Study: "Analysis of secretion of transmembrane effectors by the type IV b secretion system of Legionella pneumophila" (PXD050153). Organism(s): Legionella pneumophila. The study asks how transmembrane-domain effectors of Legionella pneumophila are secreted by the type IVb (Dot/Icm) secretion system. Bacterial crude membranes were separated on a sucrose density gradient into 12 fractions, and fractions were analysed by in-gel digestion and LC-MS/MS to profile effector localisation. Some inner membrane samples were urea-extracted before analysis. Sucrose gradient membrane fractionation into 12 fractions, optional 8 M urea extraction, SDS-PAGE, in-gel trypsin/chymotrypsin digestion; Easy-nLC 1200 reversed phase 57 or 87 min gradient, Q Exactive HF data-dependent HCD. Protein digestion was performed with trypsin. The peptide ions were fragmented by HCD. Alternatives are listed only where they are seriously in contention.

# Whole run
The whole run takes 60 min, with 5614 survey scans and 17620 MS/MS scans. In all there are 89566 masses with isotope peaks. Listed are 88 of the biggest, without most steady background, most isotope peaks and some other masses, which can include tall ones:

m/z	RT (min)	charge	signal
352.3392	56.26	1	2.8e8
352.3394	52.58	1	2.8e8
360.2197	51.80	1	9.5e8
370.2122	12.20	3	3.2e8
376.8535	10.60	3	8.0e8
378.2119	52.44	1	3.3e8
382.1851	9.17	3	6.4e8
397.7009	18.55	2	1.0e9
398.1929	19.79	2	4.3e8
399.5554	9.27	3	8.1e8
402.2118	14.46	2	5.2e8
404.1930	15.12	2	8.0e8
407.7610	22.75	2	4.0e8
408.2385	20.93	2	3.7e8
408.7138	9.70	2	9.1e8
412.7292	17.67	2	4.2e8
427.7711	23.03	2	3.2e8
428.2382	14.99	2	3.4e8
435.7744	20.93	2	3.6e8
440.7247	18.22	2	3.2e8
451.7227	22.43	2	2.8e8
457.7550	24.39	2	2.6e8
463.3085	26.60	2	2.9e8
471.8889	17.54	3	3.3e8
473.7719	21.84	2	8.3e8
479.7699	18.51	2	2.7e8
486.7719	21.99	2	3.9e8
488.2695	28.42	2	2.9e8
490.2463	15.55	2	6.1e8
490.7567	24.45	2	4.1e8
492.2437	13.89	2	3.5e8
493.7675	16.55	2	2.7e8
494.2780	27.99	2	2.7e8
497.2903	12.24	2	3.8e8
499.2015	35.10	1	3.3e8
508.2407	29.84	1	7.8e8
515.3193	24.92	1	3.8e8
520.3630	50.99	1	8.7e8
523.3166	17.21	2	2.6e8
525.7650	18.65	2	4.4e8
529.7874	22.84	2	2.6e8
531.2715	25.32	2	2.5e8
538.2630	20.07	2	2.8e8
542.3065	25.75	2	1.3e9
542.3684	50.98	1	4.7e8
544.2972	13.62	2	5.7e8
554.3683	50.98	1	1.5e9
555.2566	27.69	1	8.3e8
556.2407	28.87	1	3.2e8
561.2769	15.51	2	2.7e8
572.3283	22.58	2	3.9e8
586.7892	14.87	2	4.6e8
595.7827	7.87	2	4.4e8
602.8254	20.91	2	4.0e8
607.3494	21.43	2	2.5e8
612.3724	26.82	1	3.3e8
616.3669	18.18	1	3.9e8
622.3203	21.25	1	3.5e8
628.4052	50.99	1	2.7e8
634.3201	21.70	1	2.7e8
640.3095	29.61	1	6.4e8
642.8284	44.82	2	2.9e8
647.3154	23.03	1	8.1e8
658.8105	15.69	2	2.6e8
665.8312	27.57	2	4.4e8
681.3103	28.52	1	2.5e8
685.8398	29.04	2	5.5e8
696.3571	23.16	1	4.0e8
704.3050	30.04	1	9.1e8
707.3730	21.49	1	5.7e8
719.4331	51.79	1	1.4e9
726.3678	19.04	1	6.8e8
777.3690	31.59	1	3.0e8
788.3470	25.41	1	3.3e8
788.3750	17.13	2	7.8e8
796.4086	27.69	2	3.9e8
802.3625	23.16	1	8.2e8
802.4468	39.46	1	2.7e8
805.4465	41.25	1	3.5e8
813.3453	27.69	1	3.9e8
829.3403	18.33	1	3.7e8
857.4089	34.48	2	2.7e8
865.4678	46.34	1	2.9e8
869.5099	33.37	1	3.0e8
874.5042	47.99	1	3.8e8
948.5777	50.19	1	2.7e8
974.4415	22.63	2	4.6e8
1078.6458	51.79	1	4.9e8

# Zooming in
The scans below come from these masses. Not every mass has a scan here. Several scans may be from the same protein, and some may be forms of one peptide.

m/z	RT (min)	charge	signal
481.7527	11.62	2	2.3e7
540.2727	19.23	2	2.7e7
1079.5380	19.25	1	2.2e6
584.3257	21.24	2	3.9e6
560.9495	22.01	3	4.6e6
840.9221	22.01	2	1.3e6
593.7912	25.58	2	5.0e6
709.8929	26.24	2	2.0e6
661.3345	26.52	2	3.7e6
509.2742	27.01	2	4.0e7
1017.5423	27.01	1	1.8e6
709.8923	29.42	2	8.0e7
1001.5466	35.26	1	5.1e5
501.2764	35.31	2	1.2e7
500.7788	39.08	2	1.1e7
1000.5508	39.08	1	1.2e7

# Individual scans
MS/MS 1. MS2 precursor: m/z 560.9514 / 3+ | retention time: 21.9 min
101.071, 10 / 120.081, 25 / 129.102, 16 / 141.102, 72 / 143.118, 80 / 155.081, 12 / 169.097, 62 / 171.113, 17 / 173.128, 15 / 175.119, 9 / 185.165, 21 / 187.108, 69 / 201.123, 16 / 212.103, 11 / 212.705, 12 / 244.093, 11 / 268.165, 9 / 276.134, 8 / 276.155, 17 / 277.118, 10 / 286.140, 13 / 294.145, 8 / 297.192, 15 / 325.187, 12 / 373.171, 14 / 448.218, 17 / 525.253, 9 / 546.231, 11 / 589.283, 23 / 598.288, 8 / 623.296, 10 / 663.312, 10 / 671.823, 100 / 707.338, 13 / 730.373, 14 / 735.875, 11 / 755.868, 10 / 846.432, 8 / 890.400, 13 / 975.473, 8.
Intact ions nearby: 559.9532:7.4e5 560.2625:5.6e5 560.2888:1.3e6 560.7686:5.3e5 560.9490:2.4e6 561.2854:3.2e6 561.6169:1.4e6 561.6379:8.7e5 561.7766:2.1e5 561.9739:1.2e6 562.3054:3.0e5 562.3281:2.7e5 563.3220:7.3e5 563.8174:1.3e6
Proposed peptides: {"GLPAPGGIQSEKHDQF": "good"}
Fragment assignments:
101.071, 10 "imm. Q" / 120.081, 25 "imm. F" / 129.102, 16 "?" / 141.102, 72 "?" / 143.118, 80 "a2" / 155.081, 12 "?" / 169.097, 62 "?" / 171.113, 17 "b2" / 173.128, 15 "?" / 175.119, 9 "?" / 185.165, 21 "?" / 187.108, 69 "?" / 201.123, 16 "?" / 212.103, 11 "internal PGG" / 212.705, 12 "?" / 244.093, 11 "?" / 268.165, 9 "b3" / 276.134, 8 "y2-18" / 276.155, 17 "?" / 277.118, 10 "y2-17" / 286.140, 13 "?" / 294.145, 8 "y2" / 297.192, 15 "?" / 325.187, 12 "internal PGGI" / 373.171, 14 "?" / 448.218, 17 "?" / 525.253, 9 "?" / 546.231, 11 "y4" / 589.283, 23 "?" / 598.288, 8 "?" / 623.296, 10 "y11(2+)" / 663.312, 10 "y12-17(2+)" / 671.823, 100 "y12(2+)" / 707.338, 13 "y13(2+)" / 730.373, 14 "?" / 735.875, 11 "?" / 755.868, 10 "y14(2+)" / 846.432, 8 "?" / 890.400, 13 "y7" / 975.473, 8 "?".

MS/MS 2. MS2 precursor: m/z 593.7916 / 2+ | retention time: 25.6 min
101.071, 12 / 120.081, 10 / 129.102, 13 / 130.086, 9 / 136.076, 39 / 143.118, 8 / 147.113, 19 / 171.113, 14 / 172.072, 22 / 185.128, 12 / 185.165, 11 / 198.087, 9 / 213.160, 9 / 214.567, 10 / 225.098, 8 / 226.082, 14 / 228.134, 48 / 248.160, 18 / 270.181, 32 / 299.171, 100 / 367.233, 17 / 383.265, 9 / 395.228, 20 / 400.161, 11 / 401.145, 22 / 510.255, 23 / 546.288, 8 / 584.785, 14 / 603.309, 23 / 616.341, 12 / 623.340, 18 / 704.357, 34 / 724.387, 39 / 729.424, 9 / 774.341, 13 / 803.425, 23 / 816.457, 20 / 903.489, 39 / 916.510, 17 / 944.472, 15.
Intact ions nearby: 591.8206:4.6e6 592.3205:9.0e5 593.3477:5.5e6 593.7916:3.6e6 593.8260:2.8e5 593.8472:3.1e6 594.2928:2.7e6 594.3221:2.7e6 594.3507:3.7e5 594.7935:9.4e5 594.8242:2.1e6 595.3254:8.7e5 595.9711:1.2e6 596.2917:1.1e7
Proposed peptides: {"QNGYTIDFTK": "firm"}
Fragment assignments:
101.071, 12 "a1" / 120.081, 10 "imm. F" / 129.102, 13 "y1-18" / 130.086, 9 "y1-17" / 136.076, 39 "imm. Y" / 143.118, 8 "?" / 147.113, 19 "y1" / 171.113, 14 "?" / 172.072, 22 "?" / 185.128, 12 "?" / 185.165, 11 "?" / 198.087, 9 "?" / 213.160, 9 "?" / 214.567, 10 "?" / 225.098, 8 "b2-18" / 226.082, 14 "b2-17" / 228.134, 48 "?" / 248.160, 18 "y2" / 270.181, 32 "?" / 299.171, 100 "?" / 367.233, 17 "?" / 383.265, 9 "?" / 395.228, 20 "y3" / 400.161, 11 "?" / 401.145, 22 "?" / 510.255, 23 "y4" / 546.288, 8 "?" / 584.785, 14 "parent-18(2+)" / 603.309, 23 "?" / 616.341, 12 "?" / 623.340, 18 "y5" / 704.357, 34 "?" / 724.387, 39 "y6" / 729.424, 9 "?" / 774.341, 13 "b7-18" / 803.425, 23 "?" / 816.457, 20 "?" / 903.489, 39 "?" / 916.510, 17 "?" / 944.472, 15 "y8".

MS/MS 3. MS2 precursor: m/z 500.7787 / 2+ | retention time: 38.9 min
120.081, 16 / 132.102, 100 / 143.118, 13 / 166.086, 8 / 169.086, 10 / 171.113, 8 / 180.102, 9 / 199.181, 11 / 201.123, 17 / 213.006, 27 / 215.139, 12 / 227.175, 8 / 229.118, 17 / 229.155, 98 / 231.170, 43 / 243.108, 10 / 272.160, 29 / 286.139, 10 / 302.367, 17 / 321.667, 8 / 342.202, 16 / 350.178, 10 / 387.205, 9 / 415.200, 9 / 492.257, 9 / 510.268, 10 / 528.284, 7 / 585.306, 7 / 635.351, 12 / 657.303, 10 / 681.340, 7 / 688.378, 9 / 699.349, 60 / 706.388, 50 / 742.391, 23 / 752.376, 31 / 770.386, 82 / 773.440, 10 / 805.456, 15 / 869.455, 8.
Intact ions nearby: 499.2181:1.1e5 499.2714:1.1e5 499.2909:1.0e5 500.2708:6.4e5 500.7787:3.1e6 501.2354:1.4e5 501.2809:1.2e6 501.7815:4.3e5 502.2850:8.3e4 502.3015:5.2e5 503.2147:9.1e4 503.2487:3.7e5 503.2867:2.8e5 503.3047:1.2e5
Proposed peptides: {"LM(+15.99)GPLGGGAVL": "firm"}
Fragment assignments:
120.081, 16 "?" / 132.102, 100 "y1" / 143.118, 13 "internal LG-28" / 166.086, 8 "?" / 169.086, 10 "?" / 171.113, 8 "internal LG" / 180.102, 9 "?" / 199.181, 11 "?" / 201.123, 17 "?" / 213.006, 27 "?" / 215.139, 12 "?" / 227.175, 8 "?" / 229.118, 17 "?" / 229.155, 98 "?" / 231.170, 43 "y2" / 243.108, 10 "internal GGGA" / 272.160, 29 "?" / 286.139, 10 "?" / 302.367, 17 "?" / 321.667, 8 "?" / 342.202, 16 "?" / 350.178, 10 "?" / 387.205, 9 "a4" / 415.200, 9 "b4" / 492.257, 9 "?" / 510.268, 10 "?" / 528.284, 7 "b5" / 585.306, 7 "b6" / 635.351, 12 "b8-64" / 657.303, 10 "?" / 681.340, 7 "b8-18" / 688.378, 9 "?" / 699.349, 60 "b8" / 706.388, 50 "b9-64" / 742.391, 23 "a9" / 752.376, 31 "b9-18" / 770.386, 82 "b9" / 773.440, 10 "?" / 805.456, 15 "b10-64" / 869.455, 8 "b10".

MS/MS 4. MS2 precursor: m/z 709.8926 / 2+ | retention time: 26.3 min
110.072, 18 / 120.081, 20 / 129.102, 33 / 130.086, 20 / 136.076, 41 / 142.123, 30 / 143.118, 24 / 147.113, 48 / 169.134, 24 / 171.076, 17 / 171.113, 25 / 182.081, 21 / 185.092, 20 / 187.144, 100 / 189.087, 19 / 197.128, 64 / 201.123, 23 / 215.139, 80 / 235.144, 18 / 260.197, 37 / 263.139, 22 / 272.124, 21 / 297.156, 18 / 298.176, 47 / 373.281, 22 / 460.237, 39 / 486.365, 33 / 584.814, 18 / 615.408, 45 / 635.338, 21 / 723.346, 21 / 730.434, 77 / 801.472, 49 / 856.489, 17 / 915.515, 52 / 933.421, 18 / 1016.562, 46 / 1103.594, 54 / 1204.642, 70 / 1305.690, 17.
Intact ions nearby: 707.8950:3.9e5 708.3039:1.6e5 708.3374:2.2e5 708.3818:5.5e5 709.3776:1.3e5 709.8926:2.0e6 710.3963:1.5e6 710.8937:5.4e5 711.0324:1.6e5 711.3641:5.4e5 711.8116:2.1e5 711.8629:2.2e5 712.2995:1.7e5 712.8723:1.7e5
Proposed peptides: {"ITTSTNADELLLK": "firm"}
Fragment assignments:
110.072, 18 "?" / 120.081, 20 "?" / 129.102, 33 "y1-18" / 130.086, 20 "y1-17" / 136.076, 41 "?" / 142.123, 30 "?" / 143.118, 24 "?" / 147.113, 48 "y1" / 169.134, 24 "?" / 171.076, 17 "internal TS-18" / 171.113, 25 "?" / 182.081, 21 "?" / 185.092, 20 "?" / 187.144, 100 "a2" / 189.087, 19 "internal TS" / 197.128, 64 "b2-18" / 201.123, 23 "?" / 215.139, 80 "b2" / 235.144, 18 "?" / 260.197, 37 "y2" / 263.139, 22 "?" / 272.124, 21 "?" / 297.156, 18 "?" / 298.176, 47 "b3-18" / 373.281, 22 "y3" / 460.237, 39 "?" / 486.365, 33 "y4" / 584.814, 18 "?" / 615.408, 45 "y5" / 635.338, 21 "?" / 723.346, 21 "?" / 730.434, 77 "y6" / 801.472, 49 "y7" / 856.489, 17 "?" / 915.515, 52 "y8" / 933.421, 18 "b9" / 1016.562, 46 "y9" / 1103.594, 54 "y10" / 1204.642, 70 "y11" / 1305.690, 17 "y12".

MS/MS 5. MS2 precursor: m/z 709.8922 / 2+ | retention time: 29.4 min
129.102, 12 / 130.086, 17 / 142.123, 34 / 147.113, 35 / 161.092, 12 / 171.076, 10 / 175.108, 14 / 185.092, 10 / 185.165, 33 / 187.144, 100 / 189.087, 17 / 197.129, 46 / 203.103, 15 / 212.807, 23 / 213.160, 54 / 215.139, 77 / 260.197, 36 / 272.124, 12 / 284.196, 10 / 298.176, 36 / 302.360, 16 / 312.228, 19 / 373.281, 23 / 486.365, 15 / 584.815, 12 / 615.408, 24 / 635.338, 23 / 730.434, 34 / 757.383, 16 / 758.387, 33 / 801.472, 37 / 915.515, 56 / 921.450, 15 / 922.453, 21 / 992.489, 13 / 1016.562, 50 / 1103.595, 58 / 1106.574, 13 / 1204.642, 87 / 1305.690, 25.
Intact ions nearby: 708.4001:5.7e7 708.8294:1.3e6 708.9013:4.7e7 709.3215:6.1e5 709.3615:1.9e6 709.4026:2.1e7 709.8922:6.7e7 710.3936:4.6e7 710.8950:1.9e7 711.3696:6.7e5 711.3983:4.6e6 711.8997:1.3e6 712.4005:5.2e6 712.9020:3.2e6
Same precursor as scan 4, but 3 min later. The peaks in common include that scan's y5, y6, y7, y8, y9, y10, y11 and y12.
Proposed peptides: {"ITTSTNADELLLK": "firm"}
Fragment assignments:
129.102, 12 "y1-18" / 130.086, 17 "y1-17" / 142.123, 34 "?" / 147.113, 35 "y1" / 161.092, 12 "internal TS-28" / 171.076, 10 "internal TS-18" / 175.108, 14 "internal TT-28" / 185.092, 10 "internal TT-18" / 185.165, 33 "?" / 187.144, 100 "a2" / 189.087, 17 "internal TS" / 197.129, 46 "b2-18" / 203.103, 15 "internal TT" / 212.807, 23 "?" / 213.160, 54 "?" / 215.139, 77 "b2" / 260.197, 36 "y2" / 272.124, 12 "?" / 284.196, 10 "?" / 298.176, 36 "b3-18" / 302.360, 16 "?" / 312.228, 19 "?" / 373.281, 23 "y3" / 486.365, 15 "y4" / 584.815, 12 "?" / 615.408, 24 "y5" / 635.338, 23 "?" / 730.434, 34 "y6" / 757.383, 16 "?" / 758.387, 33 "?" / 801.472, 37 "y7" / 915.515, 56 "y8" / 921.450, 15 "?" / 922.453, 21 "?" / 992.489, 13 "?" / 1016.562, 50 "y9" / 1103.595, 58 "y10" / 1106.574, 13 "?" / 1204.642, 87 "y11" / 1305.690, 25 "y12".

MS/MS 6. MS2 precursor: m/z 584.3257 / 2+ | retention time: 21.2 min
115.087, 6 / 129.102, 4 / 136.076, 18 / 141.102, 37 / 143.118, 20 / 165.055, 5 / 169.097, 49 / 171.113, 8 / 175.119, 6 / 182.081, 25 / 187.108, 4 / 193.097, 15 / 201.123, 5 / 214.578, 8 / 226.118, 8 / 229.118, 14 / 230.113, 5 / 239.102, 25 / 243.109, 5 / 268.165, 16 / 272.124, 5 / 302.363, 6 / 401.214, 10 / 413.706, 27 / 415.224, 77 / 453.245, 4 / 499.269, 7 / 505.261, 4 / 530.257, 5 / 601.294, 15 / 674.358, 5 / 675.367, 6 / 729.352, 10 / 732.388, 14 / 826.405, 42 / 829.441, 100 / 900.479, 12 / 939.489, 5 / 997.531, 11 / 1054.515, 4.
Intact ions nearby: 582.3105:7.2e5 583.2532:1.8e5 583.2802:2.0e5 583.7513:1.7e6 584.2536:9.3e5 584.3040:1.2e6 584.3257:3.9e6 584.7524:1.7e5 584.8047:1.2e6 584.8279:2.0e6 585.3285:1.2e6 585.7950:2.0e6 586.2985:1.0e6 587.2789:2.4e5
Against scan 1, the neutral mass is about 513.20 Da lighter. Recurring here: scan 1's b2 and b3. Moved by the same mass, divided by the ion's charge: that scan's y12(2+) to 415.224 (y8(2+) here), y14(2+) to 499.269 (y10(2+) here).
Proposed peptides: {"GLPAPGGIQSE(+14.02)K": "good"}
Fragment assignments:
115.087, 6 "?" / 129.102, 4 "y1-18" / 136.076, 18 "?" / 141.102, 37 "internal PA-28" / 143.118, 20 "a2" / 165.055, 5 "?" / 169.097, 49 "internal PA" / 171.113, 8 "b2" / 175.119, 6 "?" / 182.081, 25 "?" / 187.108, 4 "?" / 193.097, 15 "?" / 201.123, 5 "?" / 214.578, 8 "?" / 226.118, 8 "internal APG" / 229.118, 14 "?" / 230.113, 5 "?" / 239.102, 25 "?" / 243.109, 5 "?" / 268.165, 16 "b3" / 272.124, 5 "?" / 302.363, 6 "?" / 401.214, 10 "?" / 413.706, 27 "?" / 415.224, 77 "y8(2+)" / 453.245, 4 "internal PGGIQ" / 499.269, 7 "y10(2+)" / 505.261, 4 "y4" / 530.257, 5 "?" / 601.294, 15 "?" / 674.358, 5 "?" / 675.367, 6 "y6" / 729.352, 10 "?" / 732.388, 14 "y7" / 826.405, 42 "?" / 829.441, 100 "y8" / 900.479, 12 "y9" / 939.489, 5 "?" / 997.531, 11 "y10" / 1054.515, 4 "?".

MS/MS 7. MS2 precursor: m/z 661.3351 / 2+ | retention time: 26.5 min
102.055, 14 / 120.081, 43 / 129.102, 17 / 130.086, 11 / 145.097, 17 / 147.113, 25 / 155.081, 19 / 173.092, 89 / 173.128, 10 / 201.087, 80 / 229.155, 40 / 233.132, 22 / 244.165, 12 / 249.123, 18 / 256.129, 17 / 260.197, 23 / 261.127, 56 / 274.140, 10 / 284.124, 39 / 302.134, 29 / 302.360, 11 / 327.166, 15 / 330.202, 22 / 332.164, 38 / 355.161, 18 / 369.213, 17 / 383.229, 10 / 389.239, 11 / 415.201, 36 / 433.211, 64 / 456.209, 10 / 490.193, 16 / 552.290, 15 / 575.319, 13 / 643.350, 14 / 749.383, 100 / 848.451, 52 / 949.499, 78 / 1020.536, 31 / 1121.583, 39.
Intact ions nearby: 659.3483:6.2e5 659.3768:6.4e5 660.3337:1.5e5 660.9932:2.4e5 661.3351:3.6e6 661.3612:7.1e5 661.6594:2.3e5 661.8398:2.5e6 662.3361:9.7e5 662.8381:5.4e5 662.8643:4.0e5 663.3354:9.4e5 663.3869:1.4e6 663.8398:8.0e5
Proposed peptides: {"AETATVSSWEIK": "firm"}
Fragment assignments:
102.055, 14 "imm. E" / 120.081, 43 "?" / 129.102, 17 "y1-18" / 130.086, 11 "y1-17" / 145.097, 17 "?" / 147.113, 25 "y1" / 155.081, 19 "?" / 173.092, 89 "a2" / 173.128, 10 "?" / 201.087, 80 "b2" / 229.155, 40 "?" / 233.132, 22 "?" / 244.165, 12 "?" / 249.123, 18 "?" / 256.129, 17 "?" / 260.197, 23 "y2" / 261.127, 56 "?" / 274.140, 10 "a3" / 284.124, 39 "b3-18" / 302.134, 29 "b3" / 302.360, 11 "?" / 327.166, 15 "?" / 330.202, 22 "?" / 332.164, 38 "?" / 355.161, 18 "b4-18" / 369.213, 17 "?" / 383.229, 10 "?" / 389.239, 11 "y3" / 415.201, 36 "?" / 433.211, 64 "?" / 456.209, 10 "b5-18" / 490.193, 16 "internal SSWE" / 552.290, 15 "y10-18(2+)" / 575.319, 13 "y4" / 643.350, 14 "?" / 749.383, 100 "y6" / 848.451, 52 "y7" / 949.499, 78 "y8" / 1020.536, 31 "y9" / 1121.583, 39 "y10".

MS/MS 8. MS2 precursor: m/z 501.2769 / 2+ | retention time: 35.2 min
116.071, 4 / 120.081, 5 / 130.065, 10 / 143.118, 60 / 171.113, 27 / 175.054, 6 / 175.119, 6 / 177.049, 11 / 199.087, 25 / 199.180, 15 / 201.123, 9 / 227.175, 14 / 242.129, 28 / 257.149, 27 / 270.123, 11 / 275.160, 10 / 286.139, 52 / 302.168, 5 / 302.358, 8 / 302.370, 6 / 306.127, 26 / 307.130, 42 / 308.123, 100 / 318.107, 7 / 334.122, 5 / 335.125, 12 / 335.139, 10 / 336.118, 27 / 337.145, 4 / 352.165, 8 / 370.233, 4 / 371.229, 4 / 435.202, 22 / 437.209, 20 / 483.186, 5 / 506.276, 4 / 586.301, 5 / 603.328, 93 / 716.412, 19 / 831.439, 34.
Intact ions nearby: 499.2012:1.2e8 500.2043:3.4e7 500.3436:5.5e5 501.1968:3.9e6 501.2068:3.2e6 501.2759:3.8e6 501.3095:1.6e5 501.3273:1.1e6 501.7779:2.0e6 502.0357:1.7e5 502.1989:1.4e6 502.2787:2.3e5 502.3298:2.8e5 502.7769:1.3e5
Proposed peptides: {"GIDLPSMIR": "firm"}
Fragment assignments:
116.071, 4 "?" / 120.081, 5 "?" / 130.065, 10 "?" / 143.118, 60 "a2" / 171.113, 27 "b2" / 175.054, 6 "?" / 175.119, 6 "y1" / 177.049, 11 "?" / 199.087, 25 "?" / 199.180, 15 "?" / 201.123, 9 "?" / 227.175, 14 "?" / 242.129, 28 "?" / 257.149, 27 "?" / 270.123, 11 "?" / 275.160, 10 "?" / 286.139, 52 "b3" / 302.168, 5 "y5(2+)" / 302.358, 8 "?" / 302.370, 6 "?" / 306.127, 26 "?" / 307.130, 42 "?" / 308.123, 100 "?" / 318.107, 7 "?" / 334.122, 5 "?" / 335.125, 12 "?" / 335.139, 10 "?" / 336.118, 27 "?" / 337.145, 4 "?" / 352.165, 8 "?" / 370.233, 4 "?" / 371.229, 4 "?" / 435.202, 22 "?" / 437.209, 20 "?" / 483.186, 5 "?" / 506.276, 4 "y4" / 586.301, 5 "y5-17" / 603.328, 93 "y5" / 716.412, 19 "y6" / 831.439, 34 "y7".

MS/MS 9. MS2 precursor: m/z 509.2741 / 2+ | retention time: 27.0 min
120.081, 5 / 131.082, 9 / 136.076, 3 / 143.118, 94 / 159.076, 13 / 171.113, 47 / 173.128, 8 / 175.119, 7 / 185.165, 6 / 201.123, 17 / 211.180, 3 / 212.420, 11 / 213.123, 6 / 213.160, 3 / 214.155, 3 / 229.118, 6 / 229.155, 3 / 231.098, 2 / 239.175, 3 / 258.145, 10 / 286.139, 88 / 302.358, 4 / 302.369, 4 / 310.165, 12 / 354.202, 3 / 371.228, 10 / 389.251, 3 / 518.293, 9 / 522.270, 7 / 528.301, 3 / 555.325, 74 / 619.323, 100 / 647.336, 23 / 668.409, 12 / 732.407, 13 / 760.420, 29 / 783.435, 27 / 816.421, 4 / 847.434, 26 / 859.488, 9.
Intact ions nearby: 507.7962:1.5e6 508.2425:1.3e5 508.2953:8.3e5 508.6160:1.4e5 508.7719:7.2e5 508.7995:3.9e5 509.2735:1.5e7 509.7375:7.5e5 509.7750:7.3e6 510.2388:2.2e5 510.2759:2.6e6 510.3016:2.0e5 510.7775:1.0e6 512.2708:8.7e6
Against scan 8, this peptide measures about 15.99 Da heavier. Recurring here: that scan's b2, b3 and y1. Shifted by that mass, divided by the ion's charge: that scan's y4 to 522.270, y5 to 619.323, y5(2+) to 310.165, y6 to 732.407, y7 to 847.434.
Proposed peptides: {"GIDLPSM(+15.99)IR": "firm"}
Fragment assignments:
120.081, 5 "?" / 131.082, 9 "?" / 136.076, 3 "?" / 143.118, 94 "a2" / 159.076, 13 "?" / 171.113, 47 "b2" / 173.128, 8 "?" / 175.119, 7 "y1" / 185.165, 6 "?" / 201.123, 17 "internal ID-28" / 211.180, 3 "?" / 212.420, 11 "?" / 213.123, 6 "?" / 213.160, 3 "?" / 214.155, 3 "?" / 229.118, 6 "internal ID" / 229.155, 3 "?" / 231.098, 2 "?" / 239.175, 3 "?" / 258.145, 10 "a3" / 286.139, 88 "b3" / 302.358, 4 "?" / 302.369, 4 "?" / 310.165, 12 "y5(2+)" / 354.202, 3 "?" / 371.228, 10 "?" / 389.251, 3 "?" / 518.293, 9 "?" / 522.270, 7 "y4" / 528.301, 3 "?" / 555.325, 74 "y5-64" / 619.323, 100 "y5" / 647.336, 23 "?" / 668.409, 12 "y6-64" / 732.407, 13 "y6" / 760.420, 29 "?" / 783.435, 27 "y7-64" / 816.421, 4 "?" / 847.434, 26 "y7" / 859.488, 9 "?".

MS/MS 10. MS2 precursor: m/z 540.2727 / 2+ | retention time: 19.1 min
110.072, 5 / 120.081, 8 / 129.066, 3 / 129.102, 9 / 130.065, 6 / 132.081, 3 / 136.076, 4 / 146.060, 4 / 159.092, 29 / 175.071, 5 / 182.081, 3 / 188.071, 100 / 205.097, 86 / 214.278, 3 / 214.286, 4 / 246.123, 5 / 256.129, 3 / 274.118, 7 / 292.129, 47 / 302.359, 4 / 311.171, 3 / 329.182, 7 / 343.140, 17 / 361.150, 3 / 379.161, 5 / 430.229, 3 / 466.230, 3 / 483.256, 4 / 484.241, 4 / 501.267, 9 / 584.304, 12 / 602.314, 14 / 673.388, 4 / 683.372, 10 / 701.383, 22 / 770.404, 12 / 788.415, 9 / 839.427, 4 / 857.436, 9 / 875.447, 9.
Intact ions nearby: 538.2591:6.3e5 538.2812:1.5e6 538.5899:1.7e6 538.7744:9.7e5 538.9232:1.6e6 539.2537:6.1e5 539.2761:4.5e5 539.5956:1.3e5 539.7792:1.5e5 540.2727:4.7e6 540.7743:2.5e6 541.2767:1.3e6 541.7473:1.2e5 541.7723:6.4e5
Proposed peptides: {"KAETATVSSW": "firm"}
Fragment assignments:
110.072, 5 "?" / 120.081, 8 "?" / 129.066, 3 "?" / 129.102, 9 "?" / 130.065, 6 "?" / 132.081, 3 "?" / 136.076, 4 "?" / 146.060, 4 "?" / 159.092, 29 "imm. W" / 175.071, 5 "internal SS" / 182.081, 3 "?" / 188.071, 100 "?" / 205.097, 86 "y1" / 214.278, 3 "?" / 214.286, 4 "?" / 246.123, 5 "?" / 256.129, 3 "?" / 274.118, 7 "y2-18" / 292.129, 47 "y2" / 302.359, 4 "?" / 311.171, 3 "b3-18" / 329.182, 7 "b3" / 343.140, 17 "?" / 361.150, 3 "y3-18" / 379.161, 5 "y3" / 430.229, 3 "b4" / 466.230, 3 "?" / 483.256, 4 "b5-18" / 484.241, 4 "b5-17" / 501.267, 9 "b5" / 584.304, 12 "b6-18" / 602.314, 14 "b6" / 673.388, 4 "a7" / 683.372, 10 "b7-18" / 701.383, 22 "b7" / 770.404, 12 "b8-18" / 788.415, 9 "b8" / 839.427, 4 "?" / 857.436, 9 "b9-18" / 875.447, 9 "b9".

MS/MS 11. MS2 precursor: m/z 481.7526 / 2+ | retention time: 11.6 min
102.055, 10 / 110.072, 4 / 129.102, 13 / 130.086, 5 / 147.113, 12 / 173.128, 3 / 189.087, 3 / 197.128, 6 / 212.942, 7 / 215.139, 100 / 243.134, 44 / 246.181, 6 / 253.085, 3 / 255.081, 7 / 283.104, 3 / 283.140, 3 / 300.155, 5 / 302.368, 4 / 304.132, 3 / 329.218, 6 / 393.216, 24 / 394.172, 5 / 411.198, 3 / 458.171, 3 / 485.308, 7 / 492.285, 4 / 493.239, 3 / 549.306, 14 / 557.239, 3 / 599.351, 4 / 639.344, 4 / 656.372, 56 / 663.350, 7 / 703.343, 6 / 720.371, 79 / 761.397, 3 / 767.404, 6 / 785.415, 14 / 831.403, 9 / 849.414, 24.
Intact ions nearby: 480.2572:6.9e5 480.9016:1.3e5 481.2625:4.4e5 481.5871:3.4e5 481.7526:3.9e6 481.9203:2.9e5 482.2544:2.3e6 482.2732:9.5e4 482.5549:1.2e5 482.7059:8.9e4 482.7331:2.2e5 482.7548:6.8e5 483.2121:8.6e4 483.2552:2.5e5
Proposed peptides: {"LEGNGVM(+15.99)VK": "firm"}
Fragment assignments:
102.055, 10 "imm. E" / 110.072, 4 "?" / 129.102, 13 "y1-18" / 130.086, 5 "y1-17" / 147.113, 12 "y1" / 173.128, 3 "?" / 189.087, 3 "?" / 197.128, 6 "?" / 212.942, 7 "?" / 215.139, 100 "a2" / 243.134, 44 "b2" / 246.181, 6 "y2" / 253.085, 3 "?" / 255.081, 7 "?" / 283.104, 3 "?" / 283.140, 3 "?" / 300.155, 5 "b3" / 302.368, 4 "?" / 304.132, 3 "internal GVM(+15.99)" / 329.218, 6 "y3-64" / 393.216, 24 "y3" / 394.172, 5 "?" / 411.198, 3 "?" / 458.171, 3 "?" / 485.308, 7 "y5-64" / 492.285, 4 "y4" / 493.239, 3 "?" / 549.306, 14 "y5" / 557.239, 3 "?" / 599.351, 4 "y6-64" / 639.344, 4 "?" / 656.372, 56 "y7-64" / 663.350, 7 "y6" / 703.343, 6 "y7-17" / 720.371, 79 "y7" / 761.397, 3 "?" / 767.404, 6 "?" / 785.415, 14 "y8-64" / 831.403, 9 "y8-18" / 849.414, 24 "y8".

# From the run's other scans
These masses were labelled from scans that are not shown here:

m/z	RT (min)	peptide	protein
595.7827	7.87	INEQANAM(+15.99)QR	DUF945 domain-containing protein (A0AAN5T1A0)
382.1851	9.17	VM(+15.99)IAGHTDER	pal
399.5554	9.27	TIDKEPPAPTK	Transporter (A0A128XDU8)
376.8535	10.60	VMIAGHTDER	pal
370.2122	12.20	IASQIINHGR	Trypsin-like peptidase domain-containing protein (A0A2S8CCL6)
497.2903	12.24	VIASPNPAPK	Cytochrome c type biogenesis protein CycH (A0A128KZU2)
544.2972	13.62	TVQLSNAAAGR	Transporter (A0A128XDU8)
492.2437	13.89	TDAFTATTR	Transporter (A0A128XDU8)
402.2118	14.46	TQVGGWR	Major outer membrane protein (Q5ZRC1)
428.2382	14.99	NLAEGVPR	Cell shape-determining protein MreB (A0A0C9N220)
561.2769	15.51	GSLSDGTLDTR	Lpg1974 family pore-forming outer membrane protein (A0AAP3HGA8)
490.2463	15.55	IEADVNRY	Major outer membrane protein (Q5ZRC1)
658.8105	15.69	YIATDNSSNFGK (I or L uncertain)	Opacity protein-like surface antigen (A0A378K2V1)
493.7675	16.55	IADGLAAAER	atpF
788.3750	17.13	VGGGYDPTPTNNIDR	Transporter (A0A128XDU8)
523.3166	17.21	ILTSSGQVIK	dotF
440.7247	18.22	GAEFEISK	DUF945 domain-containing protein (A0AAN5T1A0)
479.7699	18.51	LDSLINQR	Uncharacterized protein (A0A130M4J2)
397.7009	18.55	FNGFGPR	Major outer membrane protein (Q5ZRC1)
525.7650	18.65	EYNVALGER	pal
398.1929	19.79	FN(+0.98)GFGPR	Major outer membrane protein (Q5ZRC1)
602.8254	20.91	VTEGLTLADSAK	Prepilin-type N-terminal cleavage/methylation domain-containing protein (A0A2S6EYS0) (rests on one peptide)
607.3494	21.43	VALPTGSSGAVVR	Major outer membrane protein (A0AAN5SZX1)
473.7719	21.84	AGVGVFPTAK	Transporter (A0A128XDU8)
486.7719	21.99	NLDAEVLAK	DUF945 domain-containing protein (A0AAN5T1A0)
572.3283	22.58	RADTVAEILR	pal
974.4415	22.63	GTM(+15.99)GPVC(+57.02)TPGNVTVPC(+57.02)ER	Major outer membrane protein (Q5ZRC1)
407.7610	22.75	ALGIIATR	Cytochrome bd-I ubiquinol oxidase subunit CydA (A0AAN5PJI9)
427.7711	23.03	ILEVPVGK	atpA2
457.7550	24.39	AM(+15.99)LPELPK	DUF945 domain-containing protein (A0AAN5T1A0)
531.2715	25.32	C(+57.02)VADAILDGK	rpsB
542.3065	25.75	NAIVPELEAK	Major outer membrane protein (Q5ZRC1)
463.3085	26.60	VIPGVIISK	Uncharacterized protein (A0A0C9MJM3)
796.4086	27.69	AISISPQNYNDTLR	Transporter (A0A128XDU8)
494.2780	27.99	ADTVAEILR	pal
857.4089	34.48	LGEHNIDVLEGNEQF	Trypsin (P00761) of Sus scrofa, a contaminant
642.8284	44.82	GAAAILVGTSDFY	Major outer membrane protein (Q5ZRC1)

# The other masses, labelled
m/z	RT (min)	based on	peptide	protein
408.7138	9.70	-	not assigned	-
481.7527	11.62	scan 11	LEGNGVM(+15.99)VK	Outer-membrane lipoprotein LolB (Q5ZY27)
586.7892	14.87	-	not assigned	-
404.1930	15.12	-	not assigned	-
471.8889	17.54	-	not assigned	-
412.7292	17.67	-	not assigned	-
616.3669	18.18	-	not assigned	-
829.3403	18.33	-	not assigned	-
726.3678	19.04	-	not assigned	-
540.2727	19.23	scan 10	KAETATVSSW	Outer-membrane lipoprotein LolB (Q5ZY27)
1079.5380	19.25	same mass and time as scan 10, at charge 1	KAETATVSSW	Outer-membrane lipoprotein LolB (Q5ZY27)
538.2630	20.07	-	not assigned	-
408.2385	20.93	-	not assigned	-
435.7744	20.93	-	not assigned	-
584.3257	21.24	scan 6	GLPAPGGIQSE(+14.02)K	Outer-membrane lipoprotein LolB (Q5ZY27)
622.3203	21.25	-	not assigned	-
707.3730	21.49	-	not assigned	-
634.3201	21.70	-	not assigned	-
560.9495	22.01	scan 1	GLPAPGGIQSEKHDQF	Outer-membrane lipoprotein LolB (Q5ZY27)
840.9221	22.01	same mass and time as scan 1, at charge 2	GLPAPGGIQSEKHDQF	Outer-membrane lipoprotein LolB (Q5ZY27)
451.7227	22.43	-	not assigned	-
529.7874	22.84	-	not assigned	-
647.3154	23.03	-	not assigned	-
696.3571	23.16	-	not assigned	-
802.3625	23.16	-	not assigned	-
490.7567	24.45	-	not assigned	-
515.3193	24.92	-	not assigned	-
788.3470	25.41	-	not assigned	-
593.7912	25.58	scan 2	QNGYTIDFTK	Outer-membrane lipoprotein LolB (Q5ZY27)
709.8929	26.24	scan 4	ITTSTNADELLLK	Outer-membrane lipoprotein LolB (Q5ZY27)
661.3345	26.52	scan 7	AETATVSSWEIK	Outer-membrane lipoprotein LolB (Q5ZY27)
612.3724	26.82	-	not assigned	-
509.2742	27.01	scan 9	GIDLPSM(+15.99)IR	Outer-membrane lipoprotein LolB (Q5ZY27)
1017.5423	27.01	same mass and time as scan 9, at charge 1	GIDLPSM(+15.99)IR	Outer-membrane lipoprotein LolB (Q5ZY27)
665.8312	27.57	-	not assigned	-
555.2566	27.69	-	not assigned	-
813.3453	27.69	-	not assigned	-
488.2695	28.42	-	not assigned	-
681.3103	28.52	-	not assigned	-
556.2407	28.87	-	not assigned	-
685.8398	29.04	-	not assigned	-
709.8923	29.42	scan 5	ITTSTNADELLLK	Outer-membrane lipoprotein LolB (Q5ZY27)
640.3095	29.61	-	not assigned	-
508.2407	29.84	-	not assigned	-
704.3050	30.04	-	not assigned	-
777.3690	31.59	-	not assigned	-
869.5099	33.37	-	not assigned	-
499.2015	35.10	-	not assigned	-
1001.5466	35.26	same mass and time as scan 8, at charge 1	GIDLPSMIR	Outer-membrane lipoprotein LolB (Q5ZY27)
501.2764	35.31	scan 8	GIDLPSMIR	Outer-membrane lipoprotein LolB (Q5ZY27)
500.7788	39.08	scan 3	LM(+15.99)GPLGGGAVL	Outer-membrane lipoprotein LolB (Q5ZY27)
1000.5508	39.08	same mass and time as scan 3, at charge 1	LM(+15.99)GPLGGGAVL	Outer-membrane lipoprotein LolB (Q5ZY27)
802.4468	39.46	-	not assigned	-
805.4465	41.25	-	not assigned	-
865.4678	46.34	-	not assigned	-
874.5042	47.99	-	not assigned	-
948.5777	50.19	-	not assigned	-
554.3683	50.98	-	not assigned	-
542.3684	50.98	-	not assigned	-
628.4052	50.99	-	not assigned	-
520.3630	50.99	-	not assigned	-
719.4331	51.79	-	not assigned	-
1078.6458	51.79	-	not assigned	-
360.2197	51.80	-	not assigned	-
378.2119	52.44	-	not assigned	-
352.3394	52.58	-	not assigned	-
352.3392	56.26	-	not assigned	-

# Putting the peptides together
- Scans 1, 2, 3, 4, 5, 6, 7, 8, 9, 10 and 11: 9 peptides of Outer-membrane lipoprotein LolB (lpg0547, Q5ZY27). These scans cover residues 39-51, 81-91, 107-119, 136-151, 159-168 and 174-191 of its 199 residues.